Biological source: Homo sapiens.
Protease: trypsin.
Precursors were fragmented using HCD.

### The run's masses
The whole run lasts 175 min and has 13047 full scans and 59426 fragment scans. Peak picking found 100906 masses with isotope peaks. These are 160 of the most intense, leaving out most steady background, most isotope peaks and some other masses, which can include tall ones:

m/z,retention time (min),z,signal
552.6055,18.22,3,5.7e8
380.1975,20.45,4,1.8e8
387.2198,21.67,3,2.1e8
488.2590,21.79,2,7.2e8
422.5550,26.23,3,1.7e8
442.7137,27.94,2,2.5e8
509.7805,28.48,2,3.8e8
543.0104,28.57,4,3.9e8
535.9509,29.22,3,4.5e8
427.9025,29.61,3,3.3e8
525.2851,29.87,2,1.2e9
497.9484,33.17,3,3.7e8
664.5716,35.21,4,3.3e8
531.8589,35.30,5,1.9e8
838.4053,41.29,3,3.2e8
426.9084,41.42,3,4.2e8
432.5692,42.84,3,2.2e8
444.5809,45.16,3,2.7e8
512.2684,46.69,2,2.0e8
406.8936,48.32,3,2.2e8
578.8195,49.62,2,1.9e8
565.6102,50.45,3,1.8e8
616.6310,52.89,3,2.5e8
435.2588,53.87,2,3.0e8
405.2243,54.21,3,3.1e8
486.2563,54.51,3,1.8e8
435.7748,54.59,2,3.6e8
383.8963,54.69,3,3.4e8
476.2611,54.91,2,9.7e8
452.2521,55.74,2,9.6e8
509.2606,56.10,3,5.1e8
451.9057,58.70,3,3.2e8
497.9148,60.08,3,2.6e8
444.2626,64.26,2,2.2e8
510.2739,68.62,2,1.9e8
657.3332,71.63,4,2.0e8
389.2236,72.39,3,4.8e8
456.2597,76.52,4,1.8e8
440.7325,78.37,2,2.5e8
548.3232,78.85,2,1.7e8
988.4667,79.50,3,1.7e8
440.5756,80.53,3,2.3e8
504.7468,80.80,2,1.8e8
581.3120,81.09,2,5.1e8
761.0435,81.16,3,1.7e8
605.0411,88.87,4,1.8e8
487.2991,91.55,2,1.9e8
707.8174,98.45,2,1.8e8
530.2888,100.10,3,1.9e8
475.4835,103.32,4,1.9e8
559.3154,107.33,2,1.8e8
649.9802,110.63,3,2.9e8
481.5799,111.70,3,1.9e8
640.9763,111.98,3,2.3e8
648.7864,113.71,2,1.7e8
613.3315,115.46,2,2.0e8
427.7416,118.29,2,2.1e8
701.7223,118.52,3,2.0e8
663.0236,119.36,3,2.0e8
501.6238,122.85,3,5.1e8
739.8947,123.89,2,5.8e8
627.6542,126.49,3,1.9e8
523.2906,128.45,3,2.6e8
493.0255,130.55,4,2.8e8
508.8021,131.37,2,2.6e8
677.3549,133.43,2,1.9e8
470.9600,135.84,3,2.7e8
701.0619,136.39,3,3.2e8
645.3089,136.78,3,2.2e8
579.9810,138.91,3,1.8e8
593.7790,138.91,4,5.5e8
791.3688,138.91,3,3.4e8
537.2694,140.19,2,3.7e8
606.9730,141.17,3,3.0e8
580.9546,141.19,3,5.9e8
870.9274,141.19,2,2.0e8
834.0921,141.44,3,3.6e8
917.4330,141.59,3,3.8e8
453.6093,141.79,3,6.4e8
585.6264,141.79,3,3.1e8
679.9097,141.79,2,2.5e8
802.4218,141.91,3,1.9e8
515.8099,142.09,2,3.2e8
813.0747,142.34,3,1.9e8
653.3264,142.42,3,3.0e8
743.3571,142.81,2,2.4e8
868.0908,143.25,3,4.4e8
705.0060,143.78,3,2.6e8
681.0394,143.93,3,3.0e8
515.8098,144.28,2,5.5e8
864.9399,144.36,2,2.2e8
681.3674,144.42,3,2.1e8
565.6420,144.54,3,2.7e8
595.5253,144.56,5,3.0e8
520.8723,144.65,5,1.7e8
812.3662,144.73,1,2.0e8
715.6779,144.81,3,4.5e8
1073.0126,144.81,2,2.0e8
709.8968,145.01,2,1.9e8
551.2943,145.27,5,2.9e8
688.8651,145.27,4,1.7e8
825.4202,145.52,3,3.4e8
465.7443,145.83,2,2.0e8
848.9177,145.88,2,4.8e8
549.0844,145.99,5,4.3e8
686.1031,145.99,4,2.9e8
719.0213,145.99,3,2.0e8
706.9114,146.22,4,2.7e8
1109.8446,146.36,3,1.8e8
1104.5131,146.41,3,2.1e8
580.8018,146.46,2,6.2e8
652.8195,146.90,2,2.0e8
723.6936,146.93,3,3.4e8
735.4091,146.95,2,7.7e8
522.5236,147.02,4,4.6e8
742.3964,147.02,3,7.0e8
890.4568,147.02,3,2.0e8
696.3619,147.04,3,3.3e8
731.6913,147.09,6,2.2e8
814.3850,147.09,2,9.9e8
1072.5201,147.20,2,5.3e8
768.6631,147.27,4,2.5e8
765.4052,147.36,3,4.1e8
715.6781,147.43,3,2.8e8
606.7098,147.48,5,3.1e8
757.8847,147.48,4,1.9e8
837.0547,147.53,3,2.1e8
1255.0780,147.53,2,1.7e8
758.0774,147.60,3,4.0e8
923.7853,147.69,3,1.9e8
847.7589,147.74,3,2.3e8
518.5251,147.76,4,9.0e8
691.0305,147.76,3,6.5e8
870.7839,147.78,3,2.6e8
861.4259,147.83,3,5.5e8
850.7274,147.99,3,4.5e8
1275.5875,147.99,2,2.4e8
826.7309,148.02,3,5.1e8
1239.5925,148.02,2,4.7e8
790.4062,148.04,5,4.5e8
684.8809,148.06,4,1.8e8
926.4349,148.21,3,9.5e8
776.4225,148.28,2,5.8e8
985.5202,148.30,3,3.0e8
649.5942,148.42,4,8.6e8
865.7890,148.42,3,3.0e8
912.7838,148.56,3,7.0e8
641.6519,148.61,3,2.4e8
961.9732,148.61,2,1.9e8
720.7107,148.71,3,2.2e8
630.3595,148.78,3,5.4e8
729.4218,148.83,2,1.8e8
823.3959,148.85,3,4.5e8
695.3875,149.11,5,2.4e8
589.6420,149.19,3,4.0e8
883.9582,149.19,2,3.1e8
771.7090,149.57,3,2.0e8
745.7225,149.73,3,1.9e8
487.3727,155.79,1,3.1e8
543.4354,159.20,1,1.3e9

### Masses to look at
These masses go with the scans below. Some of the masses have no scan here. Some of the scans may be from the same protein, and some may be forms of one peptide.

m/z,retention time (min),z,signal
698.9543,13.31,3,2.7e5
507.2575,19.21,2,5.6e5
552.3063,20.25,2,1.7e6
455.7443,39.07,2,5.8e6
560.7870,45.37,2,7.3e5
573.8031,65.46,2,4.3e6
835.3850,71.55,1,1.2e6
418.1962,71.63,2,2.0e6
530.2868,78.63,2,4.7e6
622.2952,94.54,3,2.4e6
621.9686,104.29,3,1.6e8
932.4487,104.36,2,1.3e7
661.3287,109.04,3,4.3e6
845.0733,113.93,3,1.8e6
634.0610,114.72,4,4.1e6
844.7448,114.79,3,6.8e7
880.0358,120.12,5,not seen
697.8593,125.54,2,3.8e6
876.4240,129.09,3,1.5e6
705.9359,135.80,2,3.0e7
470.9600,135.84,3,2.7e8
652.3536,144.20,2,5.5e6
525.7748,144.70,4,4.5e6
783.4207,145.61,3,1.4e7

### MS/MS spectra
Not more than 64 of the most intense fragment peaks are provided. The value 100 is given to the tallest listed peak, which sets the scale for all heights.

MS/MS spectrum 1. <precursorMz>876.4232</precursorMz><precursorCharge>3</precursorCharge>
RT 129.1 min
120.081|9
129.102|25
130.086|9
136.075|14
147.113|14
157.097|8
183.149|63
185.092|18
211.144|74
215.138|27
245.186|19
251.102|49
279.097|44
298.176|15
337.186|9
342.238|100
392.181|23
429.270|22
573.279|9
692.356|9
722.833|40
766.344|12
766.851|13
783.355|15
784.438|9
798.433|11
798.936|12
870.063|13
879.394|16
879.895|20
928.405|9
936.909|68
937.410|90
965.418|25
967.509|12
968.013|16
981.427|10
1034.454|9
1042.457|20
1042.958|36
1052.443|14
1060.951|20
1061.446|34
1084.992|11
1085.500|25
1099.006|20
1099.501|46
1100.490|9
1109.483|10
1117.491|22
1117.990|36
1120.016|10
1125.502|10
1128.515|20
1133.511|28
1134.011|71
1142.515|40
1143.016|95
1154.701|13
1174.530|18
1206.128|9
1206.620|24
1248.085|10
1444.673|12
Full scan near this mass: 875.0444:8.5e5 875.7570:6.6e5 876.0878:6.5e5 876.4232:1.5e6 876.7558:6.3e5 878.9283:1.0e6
Candidate: GQRRAGMATESPSDSPEDGPGLSPLL at M+2 90%
Protein: Mitochondrial tRNA-specific 2-thiouridylase 1 (TRMU, O75648)
Fragment ions: {"245.19": "y2+", "298.18": "int LSP", "342.24": "y3+", "429.27": "y4+", "573.28": "b11++", "722.83": "b14++", "766.34": "b15++", "766.85": "b15++ M+1", "879.39": "b17++", "879.90": "b17++ M+1", "928.41": "b18-NH3++", "936.91": "b18++", "937.41": "b18++ M+1", "965.42": "b19++", "1042.46": "b21++", "1042.96": "b21++ M+1", "1099.01": "b22++", "1099.50": "b22++ M+1", "1128.52": "b11-NH3+", "1133.51": "b23-H2O++", "1134.01": "b23-NH3++", "1142.52": "b23++", "1143.02": "b23++ M+1"}

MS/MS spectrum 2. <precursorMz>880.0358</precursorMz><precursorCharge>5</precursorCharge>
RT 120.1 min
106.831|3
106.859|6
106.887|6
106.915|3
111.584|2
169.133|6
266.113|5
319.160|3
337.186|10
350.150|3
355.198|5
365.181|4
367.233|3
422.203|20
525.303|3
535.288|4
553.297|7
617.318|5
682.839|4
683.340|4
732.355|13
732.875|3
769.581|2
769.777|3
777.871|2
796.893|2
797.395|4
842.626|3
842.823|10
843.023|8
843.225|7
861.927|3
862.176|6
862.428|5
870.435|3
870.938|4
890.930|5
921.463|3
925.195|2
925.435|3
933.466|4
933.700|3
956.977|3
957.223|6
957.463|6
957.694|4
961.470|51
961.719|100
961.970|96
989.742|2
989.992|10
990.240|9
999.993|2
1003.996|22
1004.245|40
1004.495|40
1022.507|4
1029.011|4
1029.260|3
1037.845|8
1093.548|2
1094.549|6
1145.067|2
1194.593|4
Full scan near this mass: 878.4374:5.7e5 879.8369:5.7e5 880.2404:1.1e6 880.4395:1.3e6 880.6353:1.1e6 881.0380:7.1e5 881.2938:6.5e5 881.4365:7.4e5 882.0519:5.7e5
Candidate: unassigned

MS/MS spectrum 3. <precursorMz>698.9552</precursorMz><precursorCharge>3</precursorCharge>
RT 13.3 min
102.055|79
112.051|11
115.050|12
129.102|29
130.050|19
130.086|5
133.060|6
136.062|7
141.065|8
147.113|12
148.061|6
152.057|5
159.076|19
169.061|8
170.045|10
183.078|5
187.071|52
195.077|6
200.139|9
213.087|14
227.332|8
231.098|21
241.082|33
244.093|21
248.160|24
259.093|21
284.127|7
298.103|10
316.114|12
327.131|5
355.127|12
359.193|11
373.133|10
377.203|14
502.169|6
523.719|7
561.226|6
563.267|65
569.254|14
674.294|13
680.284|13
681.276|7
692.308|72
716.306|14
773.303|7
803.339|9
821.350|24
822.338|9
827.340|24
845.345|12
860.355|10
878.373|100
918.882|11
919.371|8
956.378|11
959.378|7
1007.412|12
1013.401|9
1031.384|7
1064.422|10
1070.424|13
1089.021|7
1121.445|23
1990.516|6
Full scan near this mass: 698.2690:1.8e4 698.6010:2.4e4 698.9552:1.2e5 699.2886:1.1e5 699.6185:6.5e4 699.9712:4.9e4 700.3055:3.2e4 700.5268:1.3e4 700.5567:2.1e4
Candidate: EEAKEEEEGGEGEEGEETK 99%
Protein: Neurofilament light polypeptide (NEFL, P07196)
Fragment ions: {"102.06": "a1+", "115.05": "int GG", "129.10": "y1-H2O+", "130.09": "y1-NH3+", "147.11": "y1+", "159.08": "int EG-CO", "169.06": "int EG-H2O", "187.07": "int EG", "200.14": "int AK", "231.10": "a2+", "241.08": "b2-H2O+", "244.09": "int EGG", "248.16": "y2+", "259.09": "b2+", "298.10": "int EEG-H2O", "316.11": "int EEG", "359.19": "y3-H2O+", "373.13": "int EEGG", "377.20": "y3+", "523.72": "y10-H2O++", "561.23": "y11++", "563.27": "y5+", "569.25": "b5-H2O+", "674.29": "y6-H2O+", "681.28": "y13-H2O++", "692.31": "y6+", "716.31": "b6+", "803.34": "y7-H2O+", "821.35": "y7+", "827.34": "b7-H2O+", "845.35": "b7+", "860.36": "y8-H2O+", "878.37": "y8+", "918.88": "y17++", "956.38": "b8-H2O+", "1007.41": "y9+", "1013.40": "b9-H2O+", "1064.42": "y10+", "1070.42": "b10-H2O+", "1121.45": "y11+"}

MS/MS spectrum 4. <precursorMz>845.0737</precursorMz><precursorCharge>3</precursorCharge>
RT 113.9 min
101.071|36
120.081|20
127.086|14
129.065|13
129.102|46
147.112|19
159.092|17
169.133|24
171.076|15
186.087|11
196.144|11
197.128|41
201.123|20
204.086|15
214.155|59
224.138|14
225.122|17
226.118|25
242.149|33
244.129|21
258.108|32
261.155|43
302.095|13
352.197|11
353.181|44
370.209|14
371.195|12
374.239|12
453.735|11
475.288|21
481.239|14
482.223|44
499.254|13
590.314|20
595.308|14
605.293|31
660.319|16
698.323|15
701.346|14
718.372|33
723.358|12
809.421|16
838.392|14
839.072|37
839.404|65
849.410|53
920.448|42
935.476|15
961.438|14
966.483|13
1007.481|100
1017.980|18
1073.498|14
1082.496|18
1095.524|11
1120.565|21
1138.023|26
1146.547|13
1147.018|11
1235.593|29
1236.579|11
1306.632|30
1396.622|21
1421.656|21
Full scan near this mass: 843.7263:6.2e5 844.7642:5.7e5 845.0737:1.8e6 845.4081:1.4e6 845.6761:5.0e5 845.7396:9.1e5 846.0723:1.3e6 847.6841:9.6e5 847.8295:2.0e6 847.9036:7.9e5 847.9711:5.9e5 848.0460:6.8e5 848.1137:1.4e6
Candidate: QLQELEDKQN[Deamidated]ADISAMQDTINK 95%
Protein: Neurofilament light polypeptide (NEFL, P07196)
Fragment ions: {"101.07": "a1+", "129.10": "y1-H2O+", "147.11": "y1+", "201.12": "int IS", "214.16": "a2+", "224.14": "b2-H2O+", "225.12": "b2-NH3+", "242.15": "b2+", "244.13": "y2-NH3+", "258.11": "int QE", "261.16": "y2+", "302.10": "int N[Deamidated]AD", "352.20": "b3-H2O+", "353.18": "b3-NH3+", "370.21": "b3+", "374.24": "y3+", "475.29": "y4+", "481.24": "b4-H2O+", "482.22": "b4-NH3+", "499.25": "b4+", "590.31": "y5+", "595.31": "b5-NH3+", "605.29": "b10-H2O++", "698.32": "b12-H2O++", "701.35": "y6-NH3+", "718.37": "y6+", "723.36": "b6-H2O+", "838.39": "b7-H2O+", "839.07": "precursor-H2O+++", "839.40": "y15++", "849.41": "y7+", "920.45": "y8+", "961.44": "y17++", "966.48": "b8-H2O+", "1007.48": "y9+", "1017.98": "y18++", "1073.50": "y19-H2O++", "1082.50": "y19++", "1095.52": "b9-NH3+", "1120.57": "y10+", "1138.02": "y20-NH3++", "1146.55": "y20++", "1235.59": "y11+", "1306.63": "y12+", "1396.62": "b12-NH3+", "1421.66": "y13+"}

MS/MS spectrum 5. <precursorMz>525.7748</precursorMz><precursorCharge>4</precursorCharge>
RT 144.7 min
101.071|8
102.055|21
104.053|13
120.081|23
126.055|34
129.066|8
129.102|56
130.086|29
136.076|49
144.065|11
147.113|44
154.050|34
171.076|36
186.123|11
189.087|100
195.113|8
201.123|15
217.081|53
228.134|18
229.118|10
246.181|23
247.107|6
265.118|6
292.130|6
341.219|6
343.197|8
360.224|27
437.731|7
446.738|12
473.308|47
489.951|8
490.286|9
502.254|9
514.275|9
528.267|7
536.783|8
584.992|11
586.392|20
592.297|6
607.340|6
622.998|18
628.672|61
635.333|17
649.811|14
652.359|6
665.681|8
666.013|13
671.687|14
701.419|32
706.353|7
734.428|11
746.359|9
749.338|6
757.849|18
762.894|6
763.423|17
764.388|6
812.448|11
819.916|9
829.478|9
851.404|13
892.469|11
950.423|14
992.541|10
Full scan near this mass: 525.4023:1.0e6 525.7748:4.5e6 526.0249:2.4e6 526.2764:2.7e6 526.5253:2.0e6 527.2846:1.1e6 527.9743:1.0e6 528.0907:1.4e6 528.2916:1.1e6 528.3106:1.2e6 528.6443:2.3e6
Candidate: SEMARYLKEYQDLLNVK 99%
Protein: Neurofilament light polypeptide (NEFL, P07196)
Fragment ions: {"101.07": "imm Q", "102.06": "imm E", "104.05": "imm M", "129.10": "y1-H2O+", "130.09": "y1-NH3+", "136.08": "imm Y", "147.11": "y1+", "189.09": "a2+", "201.12": "int DL-CO", "217.08": "b2+", "228.13": "int LN", "229.12": "int DL", "246.18": "y2+", "292.13": "int YQ", "341.22": "int LLN", "343.20": "y3-NH3+", "360.22": "y3+", "473.31": "y4+", "584.99": "y14+++", "586.39": "y5+", "628.67": "y15+++", "671.69": "y16+++", "701.42": "y6+", "749.34": "b12-NH3++", "757.85": "b12++", "812.45": "y7-NH3+", "829.48": "y7+", "851.40": "b7+", "992.54": "y8+"}

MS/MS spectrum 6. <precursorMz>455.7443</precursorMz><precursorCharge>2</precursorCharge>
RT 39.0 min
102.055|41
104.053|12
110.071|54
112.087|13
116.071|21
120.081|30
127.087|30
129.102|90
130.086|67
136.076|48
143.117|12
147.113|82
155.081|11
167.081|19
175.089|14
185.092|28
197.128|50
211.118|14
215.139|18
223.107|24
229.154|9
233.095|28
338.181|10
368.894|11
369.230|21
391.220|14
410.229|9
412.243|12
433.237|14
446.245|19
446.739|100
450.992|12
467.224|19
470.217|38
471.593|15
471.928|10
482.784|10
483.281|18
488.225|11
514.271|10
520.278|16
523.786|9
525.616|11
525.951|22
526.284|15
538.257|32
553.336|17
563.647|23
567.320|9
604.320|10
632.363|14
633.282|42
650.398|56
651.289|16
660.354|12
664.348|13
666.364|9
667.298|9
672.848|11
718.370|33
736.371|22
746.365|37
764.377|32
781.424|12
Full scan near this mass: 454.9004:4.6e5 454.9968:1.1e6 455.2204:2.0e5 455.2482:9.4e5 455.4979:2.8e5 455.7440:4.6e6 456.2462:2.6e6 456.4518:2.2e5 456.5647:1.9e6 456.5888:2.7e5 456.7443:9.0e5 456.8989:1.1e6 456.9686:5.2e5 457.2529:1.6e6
Candidate: EMARYLK 98%
Protein: Neurofilament light polypeptide (NEFL, P07196)
Fragment ions: {"102.06": "a1+", "104.05": "imm M", "112.09": "imm R-NH3", "129.10": "y1-H2O+", "130.09": "y1-NH3+", "136.08": "imm Y", "147.11": "y1+", "233.10": "a2+", "391.22": "y6++", "446.74": "precursor-H2O++", "470.22": "b4-H2O+", "488.23": "b4+", "633.28": "b5-H2O+", "650.40": "y5+", "651.29": "b5+", "746.37": "b6-H2O+", "764.38": "b6+", "781.42": "y6+"}

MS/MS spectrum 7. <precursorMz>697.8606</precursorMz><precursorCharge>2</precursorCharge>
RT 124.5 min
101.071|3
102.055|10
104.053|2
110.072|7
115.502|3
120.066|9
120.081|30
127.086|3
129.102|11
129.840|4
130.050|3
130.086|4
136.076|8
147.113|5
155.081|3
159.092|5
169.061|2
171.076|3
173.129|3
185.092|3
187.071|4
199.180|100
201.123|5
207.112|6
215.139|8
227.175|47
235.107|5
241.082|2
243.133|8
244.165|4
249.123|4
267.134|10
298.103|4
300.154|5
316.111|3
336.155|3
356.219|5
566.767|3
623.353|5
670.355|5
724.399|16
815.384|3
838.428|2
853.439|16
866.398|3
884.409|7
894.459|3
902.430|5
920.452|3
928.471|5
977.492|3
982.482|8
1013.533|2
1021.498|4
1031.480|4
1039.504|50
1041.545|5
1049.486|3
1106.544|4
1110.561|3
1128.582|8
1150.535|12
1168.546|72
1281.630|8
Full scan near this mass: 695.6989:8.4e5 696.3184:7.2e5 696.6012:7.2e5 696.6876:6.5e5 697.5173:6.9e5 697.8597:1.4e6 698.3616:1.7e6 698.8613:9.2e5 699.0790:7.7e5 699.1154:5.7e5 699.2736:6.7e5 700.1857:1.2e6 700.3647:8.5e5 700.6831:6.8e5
Candidate: LLEGEETRLSFT 99%
Protein: Neurofilament light polypeptide (NEFL, P07196)
Fragment ions: {"102.06": "y1-H2O+", "120.07": "y1+", "120.08": "imm F", "169.06": "int EG-H2O", "173.13": "int LS-CO", "187.07": "int EG", "199.18": "a2+", "201.12": "int LS", "207.11": "int SF-CO", "215.14": "int LE-CO", "227.18": "b2+", "235.11": "int SF", "243.13": "int LE", "249.12": "y2-H2O+", "267.13": "y2+", "298.10": "int EGE-H2O", "300.15": "int LEG", "316.11": "int EGE", "336.16": "y3-H2O+", "356.22": "b3+", "623.35": "y5+", "724.40": "y6+", "853.44": "y7+", "928.47": "b8+", "982.48": "y8+", "1021.50": "y9-H2O+", "1039.50": "y9+", "1041.55": "b9+", "1128.58": "b10+", "1150.54": "y10-H2O+", "1168.55": "y10+", "1281.63": "y11+"}

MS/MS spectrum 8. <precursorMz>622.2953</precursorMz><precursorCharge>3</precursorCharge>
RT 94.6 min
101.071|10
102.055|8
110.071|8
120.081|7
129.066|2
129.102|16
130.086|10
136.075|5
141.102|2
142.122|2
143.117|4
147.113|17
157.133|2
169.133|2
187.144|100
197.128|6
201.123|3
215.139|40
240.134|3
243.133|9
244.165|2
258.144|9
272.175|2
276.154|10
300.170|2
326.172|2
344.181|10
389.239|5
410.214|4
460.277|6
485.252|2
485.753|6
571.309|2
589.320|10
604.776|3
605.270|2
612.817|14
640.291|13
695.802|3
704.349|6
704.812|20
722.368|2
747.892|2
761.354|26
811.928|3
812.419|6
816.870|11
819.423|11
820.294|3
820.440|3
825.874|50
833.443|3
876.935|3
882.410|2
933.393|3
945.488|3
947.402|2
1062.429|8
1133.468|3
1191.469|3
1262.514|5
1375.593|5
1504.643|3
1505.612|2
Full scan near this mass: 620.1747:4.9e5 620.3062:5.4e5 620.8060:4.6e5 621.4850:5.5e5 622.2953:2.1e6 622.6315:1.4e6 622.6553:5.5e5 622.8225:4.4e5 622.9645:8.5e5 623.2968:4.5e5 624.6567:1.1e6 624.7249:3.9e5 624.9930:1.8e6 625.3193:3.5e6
Candidate: TLEIEAC[Carbamidomethyl]RGMN[Deamidated]EALEK 99%
Protein: Neurofilament light polypeptide (NEFL, P07196)
Fragment ions: {"102.06": "imm E", "129.10": "y1-H2O+", "130.09": "y1-NH3+", "147.11": "y1+", "187.14": "a2+", "197.13": "b2-H2O+", "215.14": "b2+", "243.13": "int LE", "258.14": "y2-H2O+", "276.15": "y2+", "326.17": "b3-H2O+", "344.18": "b3+", "389.24": "y3+", "460.28": "y4+", "571.31": "y5-H2O+", "589.32": "y5+", "604.78": "y10++", "640.29": "y11++", "695.80": "y12-H2O++", "704.35": "y6+", "704.81": "y12++", "761.35": "y13++", "816.87": "y14-H2O++", "825.87": "y14++", "882.41": "y15++"}

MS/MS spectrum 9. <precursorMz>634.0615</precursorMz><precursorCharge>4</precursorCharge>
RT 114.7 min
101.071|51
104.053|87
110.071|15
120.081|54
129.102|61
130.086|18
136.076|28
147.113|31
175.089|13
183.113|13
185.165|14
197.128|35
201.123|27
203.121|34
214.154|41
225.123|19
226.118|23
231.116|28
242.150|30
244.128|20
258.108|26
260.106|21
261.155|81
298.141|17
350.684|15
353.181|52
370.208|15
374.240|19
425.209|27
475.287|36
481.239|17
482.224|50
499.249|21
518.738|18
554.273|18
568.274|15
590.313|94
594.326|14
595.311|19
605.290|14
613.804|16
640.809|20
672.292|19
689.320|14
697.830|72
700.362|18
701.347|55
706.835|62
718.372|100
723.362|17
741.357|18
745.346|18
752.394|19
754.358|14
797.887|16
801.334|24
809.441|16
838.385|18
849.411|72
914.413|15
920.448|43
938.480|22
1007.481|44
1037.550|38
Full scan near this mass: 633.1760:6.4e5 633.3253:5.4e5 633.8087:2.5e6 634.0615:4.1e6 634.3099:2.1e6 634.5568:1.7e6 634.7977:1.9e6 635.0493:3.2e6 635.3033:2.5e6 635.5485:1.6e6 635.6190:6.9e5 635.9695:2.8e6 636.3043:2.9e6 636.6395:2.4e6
Candidate: QLQELEDKQNADISAMQDTINK at M+1 99%
Protein: Neurofilament light polypeptide (NEFL, P07196)
Fragment ions: {"101.07": "a1+", "104.05": "imm M", "129.10": "y1-H2O+", "130.09": "y1-NH3+", "147.11": "y1+", "183.11": "int IS-H2O", "201.12": "int IS", "214.15": "a2+", "225.12": "b2-NH3+", "242.15": "b2+", "244.13": "y2-NH3+", "258.11": "int QE", "260.11": "int MQ", "261.16": "y2+", "350.68": "y6-H2O++", "353.18": "b3-NH3+", "370.21": "b3+", "374.24": "y3+", "425.21": "y7++", "475.29": "y4+", "481.24": "b4-H2O+", "482.22": "b4-NH3+", "499.25": "b4+", "590.31": "y5+", "594.33": "b5-H2O+", "595.31": "b5-NH3+", "605.29": "b10-NH3++", "613.80": "b10++", "640.81": "b11-NH3++", "697.83": "b12-H2O++", "700.36": "y6-H2O+", "701.35": "y6-NH3+", "706.84": "b12++", "718.37": "y6+", "723.36": "b6-H2O+", "797.89": "b14-H2O++", "838.39": "b7-H2O+", "849.41": "y7+", "920.45": "y8+", "1007.48": "y9+"}

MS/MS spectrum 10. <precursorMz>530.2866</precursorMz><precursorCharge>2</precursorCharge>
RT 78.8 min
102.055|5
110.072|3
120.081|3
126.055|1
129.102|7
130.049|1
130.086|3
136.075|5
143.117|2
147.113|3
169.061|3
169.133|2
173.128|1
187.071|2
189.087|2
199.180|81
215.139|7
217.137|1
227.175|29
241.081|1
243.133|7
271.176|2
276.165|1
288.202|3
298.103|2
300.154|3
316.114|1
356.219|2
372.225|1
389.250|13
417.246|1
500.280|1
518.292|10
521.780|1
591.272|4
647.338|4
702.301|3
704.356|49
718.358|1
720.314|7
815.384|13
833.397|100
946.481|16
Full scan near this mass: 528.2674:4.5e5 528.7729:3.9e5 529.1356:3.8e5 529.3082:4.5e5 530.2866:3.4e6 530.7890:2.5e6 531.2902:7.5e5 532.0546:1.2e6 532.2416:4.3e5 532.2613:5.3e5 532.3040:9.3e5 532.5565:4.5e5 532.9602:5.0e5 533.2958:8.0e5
Compared with scan 7, the neutral mass is about 335.15 Da lighter. The peaks in common include scan 7's b2+ and b3+. Shifted by that mass: scan 7's y5+ to 288.20 (y2+ here), y6+ to 389.25 (y3+ here), y7+ to 518.29 (y4+ here), y8+ to 647.34 (y5+ here), y9+ to 704.36 (y6+ here).
Candidate: LLEGEETRL 99%
Protein: Neurofilament light polypeptide (NEFL, P07196)
Fragment ions: {"102.06": "imm E", "169.06": "int EG-H2O", "187.07": "int EG", "199.18": "a2+", "215.14": "int LE-CO", "227.18": "b2+", "243.13": "int LE", "271.18": "y2-NH3+", "288.20": "y2+", "298.10": "int EGE-H2O", "300.15": "int LEG", "316.11": "int EGE", "356.22": "b3+", "372.23": "y3-NH3+", "389.25": "y3+", "500.28": "y4-H2O+", "518.29": "y4+", "647.34": "y5+", "704.36": "y6+", "815.38": "y7-H2O+", "833.40": "y7+", "946.48": "y8+"}

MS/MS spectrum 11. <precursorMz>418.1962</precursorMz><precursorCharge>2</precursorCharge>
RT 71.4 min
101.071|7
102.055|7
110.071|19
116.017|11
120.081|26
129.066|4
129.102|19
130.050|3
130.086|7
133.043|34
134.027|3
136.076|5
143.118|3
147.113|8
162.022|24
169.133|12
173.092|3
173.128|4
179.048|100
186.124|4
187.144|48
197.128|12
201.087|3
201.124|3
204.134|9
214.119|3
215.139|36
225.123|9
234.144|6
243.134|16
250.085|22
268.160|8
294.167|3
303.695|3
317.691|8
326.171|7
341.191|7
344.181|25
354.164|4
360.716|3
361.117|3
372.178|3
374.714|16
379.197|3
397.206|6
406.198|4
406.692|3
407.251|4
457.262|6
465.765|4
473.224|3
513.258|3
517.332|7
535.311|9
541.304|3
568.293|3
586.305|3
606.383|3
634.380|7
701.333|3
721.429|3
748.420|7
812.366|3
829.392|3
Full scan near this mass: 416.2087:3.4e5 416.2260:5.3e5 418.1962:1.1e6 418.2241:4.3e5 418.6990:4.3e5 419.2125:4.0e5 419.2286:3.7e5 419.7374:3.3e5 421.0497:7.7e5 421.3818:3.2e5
Candidate: TLEIEAC[Carbamidomethyl] 98%
Protein: Neurofilament light polypeptide (NEFL, P07196)
Fragment ions: {"102.06": "imm E", "133.04": "imm C(cam)", "173.09": "int EA-CO", "179.05": "y1+", "187.14": "a2+", "197.13": "b2-H2O+", "201.09": "int EA", "215.14": "b2+", "225.12": "int LE-H2O", "243.13": "int LE", "250.09": "y2+", "326.17": "b3-H2O+", "344.18": "b3+", "354.16": "int EIE-H2O", "361.12": "y3-H2O+", "372.18": "int EIE", "457.26": "b4+", "568.29": "b5-H2O+", "586.31": "b5+"}

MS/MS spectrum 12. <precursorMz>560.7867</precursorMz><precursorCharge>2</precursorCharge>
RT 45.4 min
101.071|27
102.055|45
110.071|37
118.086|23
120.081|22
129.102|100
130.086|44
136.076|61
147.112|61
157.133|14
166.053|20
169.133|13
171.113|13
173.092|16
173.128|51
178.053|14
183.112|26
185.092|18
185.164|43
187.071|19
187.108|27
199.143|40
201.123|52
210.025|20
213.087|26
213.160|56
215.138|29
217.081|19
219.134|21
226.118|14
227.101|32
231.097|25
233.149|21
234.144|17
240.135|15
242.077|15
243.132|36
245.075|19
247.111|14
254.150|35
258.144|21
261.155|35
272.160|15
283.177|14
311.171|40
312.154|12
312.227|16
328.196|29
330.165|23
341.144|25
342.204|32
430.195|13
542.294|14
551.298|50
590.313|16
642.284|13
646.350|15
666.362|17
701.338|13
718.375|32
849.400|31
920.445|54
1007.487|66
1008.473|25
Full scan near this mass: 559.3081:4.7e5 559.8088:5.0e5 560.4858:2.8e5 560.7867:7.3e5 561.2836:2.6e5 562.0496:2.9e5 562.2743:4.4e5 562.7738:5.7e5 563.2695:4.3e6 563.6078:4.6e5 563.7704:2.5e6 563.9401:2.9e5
Against scan 4, this peptide measures about 1412.64 Da lighter. Recurring here: scan 4's y1+, y2+, y5+, y6+, y8+ and y9+.
Candidate: ISAMQDTINK 99%
Protein: Neurofilament light polypeptide (NEFL, P07196)
Fragment ions: {"101.07": "imm Q", "129.10": "y1-H2O+", "130.09": "y1-NH3+", "147.11": "y1+", "173.13": "a2+", "183.11": "b2-H2O+", "201.12": "b2+", "254.15": "b3-H2O+", "261.16": "y2+", "272.16": "b3+", "312.15": "int DTI-H2O", "330.17": "int DTI", "590.31": "y5+", "701.34": "y6-NH3+", "718.38": "y6+", "920.45": "y8+", "1007.49": "y9+"}

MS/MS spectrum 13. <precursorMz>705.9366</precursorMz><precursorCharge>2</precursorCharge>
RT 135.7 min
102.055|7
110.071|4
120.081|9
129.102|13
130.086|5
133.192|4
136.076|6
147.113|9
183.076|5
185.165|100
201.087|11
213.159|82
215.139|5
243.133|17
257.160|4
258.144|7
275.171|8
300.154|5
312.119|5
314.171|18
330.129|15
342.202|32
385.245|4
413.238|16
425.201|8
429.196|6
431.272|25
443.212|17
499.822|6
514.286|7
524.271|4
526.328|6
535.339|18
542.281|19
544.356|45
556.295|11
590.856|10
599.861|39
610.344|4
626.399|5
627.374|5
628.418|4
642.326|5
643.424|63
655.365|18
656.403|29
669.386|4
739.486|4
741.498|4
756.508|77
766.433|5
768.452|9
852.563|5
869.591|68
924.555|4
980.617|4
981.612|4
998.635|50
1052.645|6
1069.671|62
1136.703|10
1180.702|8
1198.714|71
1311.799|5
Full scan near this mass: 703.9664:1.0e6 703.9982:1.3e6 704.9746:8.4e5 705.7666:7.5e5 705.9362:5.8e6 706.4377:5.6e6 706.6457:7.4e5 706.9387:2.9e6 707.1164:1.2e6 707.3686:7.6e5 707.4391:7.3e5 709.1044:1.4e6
Candidate: VLEAELLVLRQK 99%
Protein: Neurofilament light polypeptide (NEFL, P07196)
Fragment ions: {"102.06": "imm E", "129.10": "y1-H2O+", "130.09": "y1-NH3+", "147.11": "y1+", "183.08": "int EA-H2O", "185.17": "a2+", "201.09": "int EA", "213.16": "b2+", "215.14": "int LE-CO", "243.13": "int LE", "257.16": "y2-H2O+", "258.14": "y2-NH3+", "275.17": "y2+", "312.12": "int EAE-H2O", "314.17": "int LEA", "330.13": "int EAE", "342.20": "b3+", "385.25": "a4+", "413.24": "b4+", "431.27": "y3+", "443.21": "int LEAE", "499.82": "y8++", "514.29": "a5+", "524.27": "b5-H2O+", "535.34": "y9++", "542.28": "b5+", "544.36": "y4+", "590.86": "y10-H2O++", "599.86": "y10++", "626.40": "y5-NH3+", "627.37": "a6+", "643.42": "y5+", "655.37": "b6+", "656.40": "y11++", "739.49": "y6-NH3+", "756.51": "y6+", "768.45": "b7+", "852.56": "y7-NH3+", "869.59": "y7+", "981.61": "y8-NH3+", "998.64": "y8+", "1052.65": "y9-NH3+", "1069.67": "y9+", "1136.70": "b10+", "1180.70": "y10-H2O+", "1198.71": "y10+", "1311.80": "y11+"}

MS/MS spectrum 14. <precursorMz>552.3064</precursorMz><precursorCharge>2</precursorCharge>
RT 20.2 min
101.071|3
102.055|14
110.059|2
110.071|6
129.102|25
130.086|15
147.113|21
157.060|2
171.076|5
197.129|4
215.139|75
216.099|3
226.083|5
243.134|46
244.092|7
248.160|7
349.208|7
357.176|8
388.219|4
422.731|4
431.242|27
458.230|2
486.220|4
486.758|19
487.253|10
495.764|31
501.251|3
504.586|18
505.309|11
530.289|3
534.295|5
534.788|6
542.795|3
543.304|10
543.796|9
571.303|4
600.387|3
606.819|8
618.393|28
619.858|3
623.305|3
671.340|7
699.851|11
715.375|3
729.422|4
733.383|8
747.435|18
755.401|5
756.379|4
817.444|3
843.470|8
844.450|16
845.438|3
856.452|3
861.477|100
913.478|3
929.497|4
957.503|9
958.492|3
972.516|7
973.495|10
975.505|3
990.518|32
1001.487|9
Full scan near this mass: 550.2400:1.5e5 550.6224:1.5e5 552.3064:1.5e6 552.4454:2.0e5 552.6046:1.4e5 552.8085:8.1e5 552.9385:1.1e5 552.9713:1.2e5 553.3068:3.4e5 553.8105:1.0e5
Candidate: LENELRTTK 99%
Protein: Neurofilament light polypeptide (NEFL, P07196)
Fragment ions: {"102.06": "imm E", "129.10": "y1-H2O+", "130.09": "y1-NH3+", "147.11": "y1+", "215.14": "a2+", "216.10": "int EN-CO", "226.08": "int EN-H2O", "243.13": "b2+", "244.09": "int EN", "248.16": "y2+", "349.21": "y3+", "357.18": "b3+", "422.73": "y7-NH3++", "431.24": "y7++", "486.22": "b4+", "486.76": "y8-H2O++", "487.25": "y8-NH3++", "495.76": "y8++", "505.31": "y4+", "543.30": "precursor-H2O++", "543.80": "precursor-NH3++", "600.39": "y5-H2O+", "618.39": "y5+", "729.42": "y6-H2O+", "747.44": "y6+", "755.40": "b6+", "843.47": "y7-H2O+", "844.45": "y7-NH3+", "856.45": "b7+", "861.48": "y7+", "957.50": "b8+", "972.52": "y8-H2O+", "973.50": "y8-NH3+", "990.52": "y8+"}

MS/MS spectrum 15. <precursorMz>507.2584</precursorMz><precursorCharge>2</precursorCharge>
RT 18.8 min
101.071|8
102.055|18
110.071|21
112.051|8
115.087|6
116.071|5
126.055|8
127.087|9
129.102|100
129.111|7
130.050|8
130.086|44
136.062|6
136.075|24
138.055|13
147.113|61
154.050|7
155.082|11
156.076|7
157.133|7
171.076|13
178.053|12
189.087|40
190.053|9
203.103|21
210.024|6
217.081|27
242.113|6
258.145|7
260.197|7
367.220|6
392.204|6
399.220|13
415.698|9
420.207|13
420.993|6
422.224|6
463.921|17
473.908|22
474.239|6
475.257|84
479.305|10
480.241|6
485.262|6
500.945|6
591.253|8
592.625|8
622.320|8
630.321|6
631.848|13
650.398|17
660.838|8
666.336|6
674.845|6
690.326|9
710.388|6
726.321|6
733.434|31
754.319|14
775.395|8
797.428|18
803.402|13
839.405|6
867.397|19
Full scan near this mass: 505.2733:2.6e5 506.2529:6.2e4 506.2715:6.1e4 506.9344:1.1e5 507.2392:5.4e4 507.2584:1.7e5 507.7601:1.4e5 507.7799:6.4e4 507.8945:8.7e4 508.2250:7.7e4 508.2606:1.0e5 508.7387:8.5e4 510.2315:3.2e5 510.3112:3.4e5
Compared with scan 6, this peptide measures about 103.03 Da heavier. Shared peaks include that scan's y1+ and y5+. Shifted by that mass: that scan's b4+ to 591.25 (b5+ here), b5+ to 754.32 (b6+ here), b6+ to 867.40 (b7+ here).
Candidate: SEM[Oxidation]ARYLK 98%
Protein: Neurofilament light polypeptide (NEFL, P07196)
Fragment ions: {"102.06": "imm E", "129.10": "y1-H2O+", "130.09": "y1-NH3+", "136.08": "imm Y", "147.11": "y1+", "189.09": "a2+", "217.08": "b2+", "260.20": "y2+", "367.22": "y6-CH4SO++", "399.22": "y6++", "475.26": "precursor-CH4SO++", "591.25": "b5+", "650.40": "y5+", "726.32": "a6+", "733.43": "y6-CH4SO+", "754.32": "b6+", "797.43": "y6+", "803.40": "b7-CH4SO+", "839.41": "a7+", "867.40": "b7+"}

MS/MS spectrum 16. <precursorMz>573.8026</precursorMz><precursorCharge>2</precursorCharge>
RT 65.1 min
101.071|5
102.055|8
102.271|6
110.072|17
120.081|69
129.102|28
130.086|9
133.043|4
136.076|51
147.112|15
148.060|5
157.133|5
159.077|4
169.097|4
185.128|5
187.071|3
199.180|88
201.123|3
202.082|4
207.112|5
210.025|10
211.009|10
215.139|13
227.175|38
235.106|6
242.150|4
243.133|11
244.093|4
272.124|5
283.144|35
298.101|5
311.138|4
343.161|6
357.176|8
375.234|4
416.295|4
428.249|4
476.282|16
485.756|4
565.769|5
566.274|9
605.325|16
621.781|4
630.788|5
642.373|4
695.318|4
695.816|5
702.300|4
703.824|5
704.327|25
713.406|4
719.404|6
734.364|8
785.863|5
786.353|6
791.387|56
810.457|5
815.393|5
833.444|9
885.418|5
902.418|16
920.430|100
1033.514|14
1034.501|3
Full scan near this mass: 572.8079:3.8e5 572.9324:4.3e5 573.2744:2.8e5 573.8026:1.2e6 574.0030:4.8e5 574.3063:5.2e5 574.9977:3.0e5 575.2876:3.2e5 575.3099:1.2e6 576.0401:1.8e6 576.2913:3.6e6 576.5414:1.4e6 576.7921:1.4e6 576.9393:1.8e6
Against scan 10, the neutral mass is about 87.03 Da heavier. Recurring here: that scan's b2+. Shifted by that mass: that scan's y2+ to 375.23 (y3+ here), y3+ to 476.28 (y4+ here), y4+ to 605.33 (y5+ here), y5+ to 734.36 (y6+ here), y6+ to 791.39 (y7+ here).
Candidate: LLEGEETRLS 99%
Protein: Neurofilament light polypeptide (NEFL, P07196)
Fragment ions: {"102.06": "imm E", "159.08": "int EG-CO", "187.07": "int EG", "199.18": "a2+", "201.12": "y2-H2O+", "215.14": "int LE-CO", "227.18": "b2+", "243.13": "int LE", "375.23": "y3+", "476.28": "y4+", "605.33": "y5+", "734.36": "y6+", "791.39": "y7+", "902.42": "y8-H2O+", "920.43": "y8+", "1033.51": "y9+"}

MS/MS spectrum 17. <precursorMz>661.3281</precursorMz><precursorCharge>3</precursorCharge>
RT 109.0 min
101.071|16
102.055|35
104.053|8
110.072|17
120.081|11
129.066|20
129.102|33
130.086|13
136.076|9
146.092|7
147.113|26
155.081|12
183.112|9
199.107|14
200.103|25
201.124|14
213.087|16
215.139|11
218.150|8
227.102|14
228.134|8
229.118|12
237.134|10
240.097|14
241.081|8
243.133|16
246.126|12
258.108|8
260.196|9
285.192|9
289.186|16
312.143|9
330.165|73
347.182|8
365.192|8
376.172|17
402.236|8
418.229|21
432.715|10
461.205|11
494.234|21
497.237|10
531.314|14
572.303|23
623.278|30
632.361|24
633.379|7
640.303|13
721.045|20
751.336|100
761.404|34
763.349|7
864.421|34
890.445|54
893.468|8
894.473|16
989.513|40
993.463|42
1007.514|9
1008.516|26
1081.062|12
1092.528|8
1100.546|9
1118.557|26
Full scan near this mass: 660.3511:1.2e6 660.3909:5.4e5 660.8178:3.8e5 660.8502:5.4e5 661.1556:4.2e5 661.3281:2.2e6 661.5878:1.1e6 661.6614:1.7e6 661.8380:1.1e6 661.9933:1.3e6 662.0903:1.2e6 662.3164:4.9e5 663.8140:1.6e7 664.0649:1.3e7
Candidate: HVQEEQIEVEETIEAAK 99%
Protein: Neurofilament light polypeptide (NEFL, P07196)
Fragment ions: {"101.07": "imm Q", "102.06": "imm E", "110.07": "imm H", "129.10": "y1-H2O+", "130.09": "y1-NH3+", "147.11": "y1+", "201.12": "y2-NH3+", "215.14": "int TI", "218.15": "y2+", "228.13": "int VQ", "229.12": "int EV", "237.13": "b2+", "240.10": "int QE-H2O", "243.13": "int IE", "258.11": "int QE", "289.19": "y3+", "312.14": "b5++", "347.18": "b3-H2O+", "365.19": "b3+", "376.17": "b6++", "418.23": "y4+", "432.72": "b7++", "494.23": "b4+", "497.24": "b8++", "531.31": "y5+", "623.28": "b5+", "632.36": "y6+", "751.34": "b6+", "761.40": "y7+", "864.42": "b7+", "890.45": "y8+", "989.51": "y9+", "993.46": "b8+", "1092.53": "b9+", "1100.55": "y10-H2O+", "1118.56": "y10+"}

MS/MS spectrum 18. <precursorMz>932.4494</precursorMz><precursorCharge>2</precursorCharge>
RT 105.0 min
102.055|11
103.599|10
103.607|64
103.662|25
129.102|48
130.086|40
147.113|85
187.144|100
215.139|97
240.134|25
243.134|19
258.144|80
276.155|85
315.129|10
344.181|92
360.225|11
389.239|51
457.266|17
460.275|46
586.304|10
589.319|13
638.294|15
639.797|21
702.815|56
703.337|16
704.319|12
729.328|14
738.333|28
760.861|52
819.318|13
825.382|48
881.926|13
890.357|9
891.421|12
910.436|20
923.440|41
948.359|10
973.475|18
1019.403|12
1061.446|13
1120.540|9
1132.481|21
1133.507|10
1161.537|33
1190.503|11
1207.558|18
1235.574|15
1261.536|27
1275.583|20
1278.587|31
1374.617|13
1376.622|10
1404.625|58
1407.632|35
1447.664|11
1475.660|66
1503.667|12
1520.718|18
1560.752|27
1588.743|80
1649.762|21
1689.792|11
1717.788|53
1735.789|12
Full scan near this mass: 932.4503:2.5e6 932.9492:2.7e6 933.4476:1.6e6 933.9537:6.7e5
Compared with scan 8, the neutral mass is about 0.98 Da lighter. The peaks in common include that scan's b2+, b3+, y1+, y2+, y3+, y4+ and y5+. Shifted by that mass, divided by the ion's charge: scan 8's y11++ to 639.80, y12++ to 704.32, y13++ to 760.86, y14++ to 825.38, y15++ to 881.93.
Candidate: TLEIEAC[Carbamidomethyl]RGMNEALEK 99%
Protein: Neurofilament light polypeptide (NEFL, P07196)
Fragment ions: {"102.06": "imm E", "129.10": "y1-H2O+", "130.09": "y1-NH3+", "147.11": "y1+", "187.14": "a2+", "215.14": "b2+", "243.13": "int LE", "258.14": "y2-H2O+", "276.16": "y2+", "315.13": "int NEA", "344.18": "b3+", "389.24": "y3+", "457.27": "b4+", "460.28": "y4+", "586.30": "b5+", "589.32": "y5+", "638.29": "b11++", "639.80": "y11++", "702.82": "b12++", "704.32": "y12++", "729.33": "b13-H2O++", "738.33": "b13++", "760.86": "y13++", "825.38": "y14++", "881.93": "y15++", "891.42": "y8+", "923.44": "precursor-H2O++", "973.48": "b8+", "1161.54": "b10+", "1207.56": "y10+", "1275.58": "b11+", "1278.59": "y11+", "1376.62": "a12+", "1404.63": "b12+", "1407.63": "y12+", "1447.66": "a13+", "1475.66": "b13+", "1520.72": "y13+", "1560.75": "a14+", "1588.74": "b14+", "1649.76": "y14+", "1689.79": "a15+", "1717.79": "b15+"}

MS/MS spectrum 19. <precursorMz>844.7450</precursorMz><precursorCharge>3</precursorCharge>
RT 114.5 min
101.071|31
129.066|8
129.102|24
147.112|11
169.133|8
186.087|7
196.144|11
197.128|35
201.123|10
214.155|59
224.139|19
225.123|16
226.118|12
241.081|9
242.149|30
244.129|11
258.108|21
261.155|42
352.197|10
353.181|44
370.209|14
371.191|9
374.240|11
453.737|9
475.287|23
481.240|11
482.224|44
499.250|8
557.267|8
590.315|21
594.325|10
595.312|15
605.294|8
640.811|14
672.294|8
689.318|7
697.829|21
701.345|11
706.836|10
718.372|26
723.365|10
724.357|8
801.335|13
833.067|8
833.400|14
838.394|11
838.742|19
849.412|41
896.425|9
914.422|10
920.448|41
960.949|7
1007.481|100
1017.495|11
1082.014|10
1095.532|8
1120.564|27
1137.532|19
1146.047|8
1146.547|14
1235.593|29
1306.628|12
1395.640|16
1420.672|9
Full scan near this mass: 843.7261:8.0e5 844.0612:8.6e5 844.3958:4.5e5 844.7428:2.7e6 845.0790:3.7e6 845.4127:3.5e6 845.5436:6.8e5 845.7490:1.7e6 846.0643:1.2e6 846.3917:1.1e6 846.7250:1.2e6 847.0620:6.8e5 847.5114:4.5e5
Compared with scan 4, this peptide measures about 0.99 Da lighter. The peaks in common include scan 4's y5+, y6+, y7+, y8+, y9+, y10+, y11+ and y12+. Shifted by that mass, divided by the ion's charge: scan 4's y13+ to 1420.67, y17++ to 960.95, y18++ to 1017.50, y19++ to 1082.01, y20++ to 1146.05.
Candidate: QLQELEDKQNADISAMQDTINK 99%
Protein: Neurofilament light polypeptide (NEFL, P07196)
Fragment ions: {"101.07": "a1+", "129.10": "y1-H2O+", "147.11": "y1+", "186.09": "int NA", "201.12": "int IS", "214.16": "a2+", "224.14": "b2-H2O+", "225.12": "b2-NH3+", "242.15": "b2+", "244.13": "y2-NH3+", "258.11": "int QE", "261.16": "y2+", "352.20": "b3-H2O+", "353.18": "b3-NH3+", "370.21": "b3+", "371.19": "int LQE", "374.24": "y3+", "475.29": "y4+", "481.24": "b4-H2O+", "482.22": "b4-NH3+", "499.25": "b4+", "590.32": "y5+", "594.33": "b5-H2O+", "595.31": "b5-NH3+", "605.29": "b10-NH3++", "640.81": "b11-NH3++", "697.83": "b12-H2O++", "701.35": "y6-NH3+", "706.84": "b12++", "718.37": "y6+", "723.37": "b6-H2O+", "724.36": "b6-NH3+", "833.40": "b15-H2O++", "838.39": "b7-H2O+", "838.74": "precursor-H2O+++", "849.41": "y7+", "896.43": "y16++", "920.45": "y8+", "960.95": "y17++", "1007.48": "y9+", "1017.50": "y18++", "1082.01": "y19++", "1095.53": "b9-NH3+", "1120.56": "y10+", "1137.53": "y20-NH3++", "1146.05": "y20++", "1146.55": "y20++ M+1", "1235.59": "y11+", "1306.63": "y12+", "1395.64": "b12-NH3+", "1420.67": "y13+"}

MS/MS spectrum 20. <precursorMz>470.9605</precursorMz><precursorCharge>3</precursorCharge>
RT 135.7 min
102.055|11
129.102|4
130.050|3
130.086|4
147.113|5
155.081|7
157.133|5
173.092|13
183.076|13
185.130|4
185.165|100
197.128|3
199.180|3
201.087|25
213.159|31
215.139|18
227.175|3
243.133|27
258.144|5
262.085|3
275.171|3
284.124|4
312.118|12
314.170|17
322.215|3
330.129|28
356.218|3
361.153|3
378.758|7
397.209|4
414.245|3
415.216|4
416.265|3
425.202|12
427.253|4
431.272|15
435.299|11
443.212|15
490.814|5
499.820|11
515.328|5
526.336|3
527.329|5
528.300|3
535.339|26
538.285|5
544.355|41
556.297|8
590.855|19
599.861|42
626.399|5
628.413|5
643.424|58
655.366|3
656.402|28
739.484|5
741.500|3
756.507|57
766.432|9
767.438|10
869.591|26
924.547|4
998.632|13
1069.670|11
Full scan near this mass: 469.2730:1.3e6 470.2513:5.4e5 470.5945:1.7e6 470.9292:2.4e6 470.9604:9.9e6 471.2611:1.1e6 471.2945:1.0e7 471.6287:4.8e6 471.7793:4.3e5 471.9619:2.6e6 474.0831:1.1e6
Same neutral mass as scan 13, in a different charge state and at about the same time. Recurring here: scan 13's y6+, y7+, y8+, y8++, y9+, y9++, y10++ and y11++.
Candidate: VLEAELLVLRQK 99%
Protein: Neurofilament light polypeptide (NEFL, P07196)
Fragment ions: {"102.06": "imm E", "129.10": "y1-H2O+", "130.09": "y1-NH3+", "147.11": "y1+", "173.09": "int EA-CO", "183.08": "int EA-H2O", "185.17": "a2+", "199.18": "int LL-CO", "201.09": "int EA", "213.16": "b2+", "215.14": "int LE-CO", "227.18": "int LL", "243.13": "int LE", "258.14": "y2-NH3+", "275.17": "y2+", "312.12": "int EAE-H2O", "314.17": "int LEA", "322.22": "y5++", "330.13": "int EAE", "356.22": "int ELL", "378.76": "y6++", "414.25": "y3-NH3+", "427.25": "int AELL", "431.27": "y3+", "435.30": "y7++", "443.21": "int LEAE", "490.81": "y8-H2O++", "499.82": "y8++", "526.34": "y9-H2O++", "527.33": "y4-NH3+", "535.34": "y9++", "544.36": "y4+", "590.86": "y10-H2O++", "599.86": "y10++", "626.40": "y5-NH3+", "643.42": "y5+", "655.37": "b6+", "656.40": "y11++", "739.48": "y6-NH3+", "756.51": "y6+", "869.59": "y7+", "998.63": "y8+", "1069.67": "y9+"}

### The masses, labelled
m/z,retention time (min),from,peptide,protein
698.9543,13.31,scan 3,EEAKEEEEGGEGEEGEETK,NEFL
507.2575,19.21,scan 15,SEM[Oxidation]ARYLK,NEFL
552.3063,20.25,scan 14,LENELRTTK,NEFL
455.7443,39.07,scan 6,EMARYLK,NEFL
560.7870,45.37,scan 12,ISAMQDTINK,NEFL
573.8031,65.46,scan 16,LLEGEETRLS,NEFL
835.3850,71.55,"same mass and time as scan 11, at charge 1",TLEIEAC[Carbamidomethyl],NEFL
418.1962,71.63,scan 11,TLEIEAC[Carbamidomethyl],NEFL
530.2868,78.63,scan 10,LLEGEETRL,NEFL
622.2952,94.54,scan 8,TLEIEAC[Carbamidomethyl]RGMN[Deamidated]EALEK,NEFL
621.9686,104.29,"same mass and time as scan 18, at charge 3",TLEIEAC[Carbamidomethyl]RGMNEALEK,NEFL
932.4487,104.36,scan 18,TLEIEAC[Carbamidomethyl]RGMNEALEK,NEFL
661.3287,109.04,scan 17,HVQEEQIEVEETIEAAK,NEFL
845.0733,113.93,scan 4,QLQELEDKQN[Deamidated]ADISAMQDTINK,NEFL
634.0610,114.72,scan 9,QLQELEDKQNADISAMQDTINK at M+1,NEFL
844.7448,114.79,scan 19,QLQELEDKQNADISAMQDTINK,NEFL
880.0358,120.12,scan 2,unassigned,-
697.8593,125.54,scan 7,LLEGEETRLSFT,NEFL
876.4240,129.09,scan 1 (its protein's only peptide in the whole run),GQRRAGMATESPSDSPEDGPGLSPLL at M+2,TRMU (rests on one peptide)
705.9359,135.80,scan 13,VLEAELLVLRQK,NEFL
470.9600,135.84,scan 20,VLEAELLVLRQK,NEFL
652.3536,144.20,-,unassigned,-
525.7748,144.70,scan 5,SEMARYLKEYQDLLNVK,NEFL
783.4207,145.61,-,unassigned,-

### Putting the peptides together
- Scans 3, 4, 5, 6, 7, 8, 9, 10, 11, 12, 13, 14, 15, 16, 17, 18, 19 and 20: 14 peptides of Neurofilament light polypeptide (NEFL, P07196). These scans cover residues 117-128, 316-379, 392-403, 446-462 and 503-521 of its 543 residues.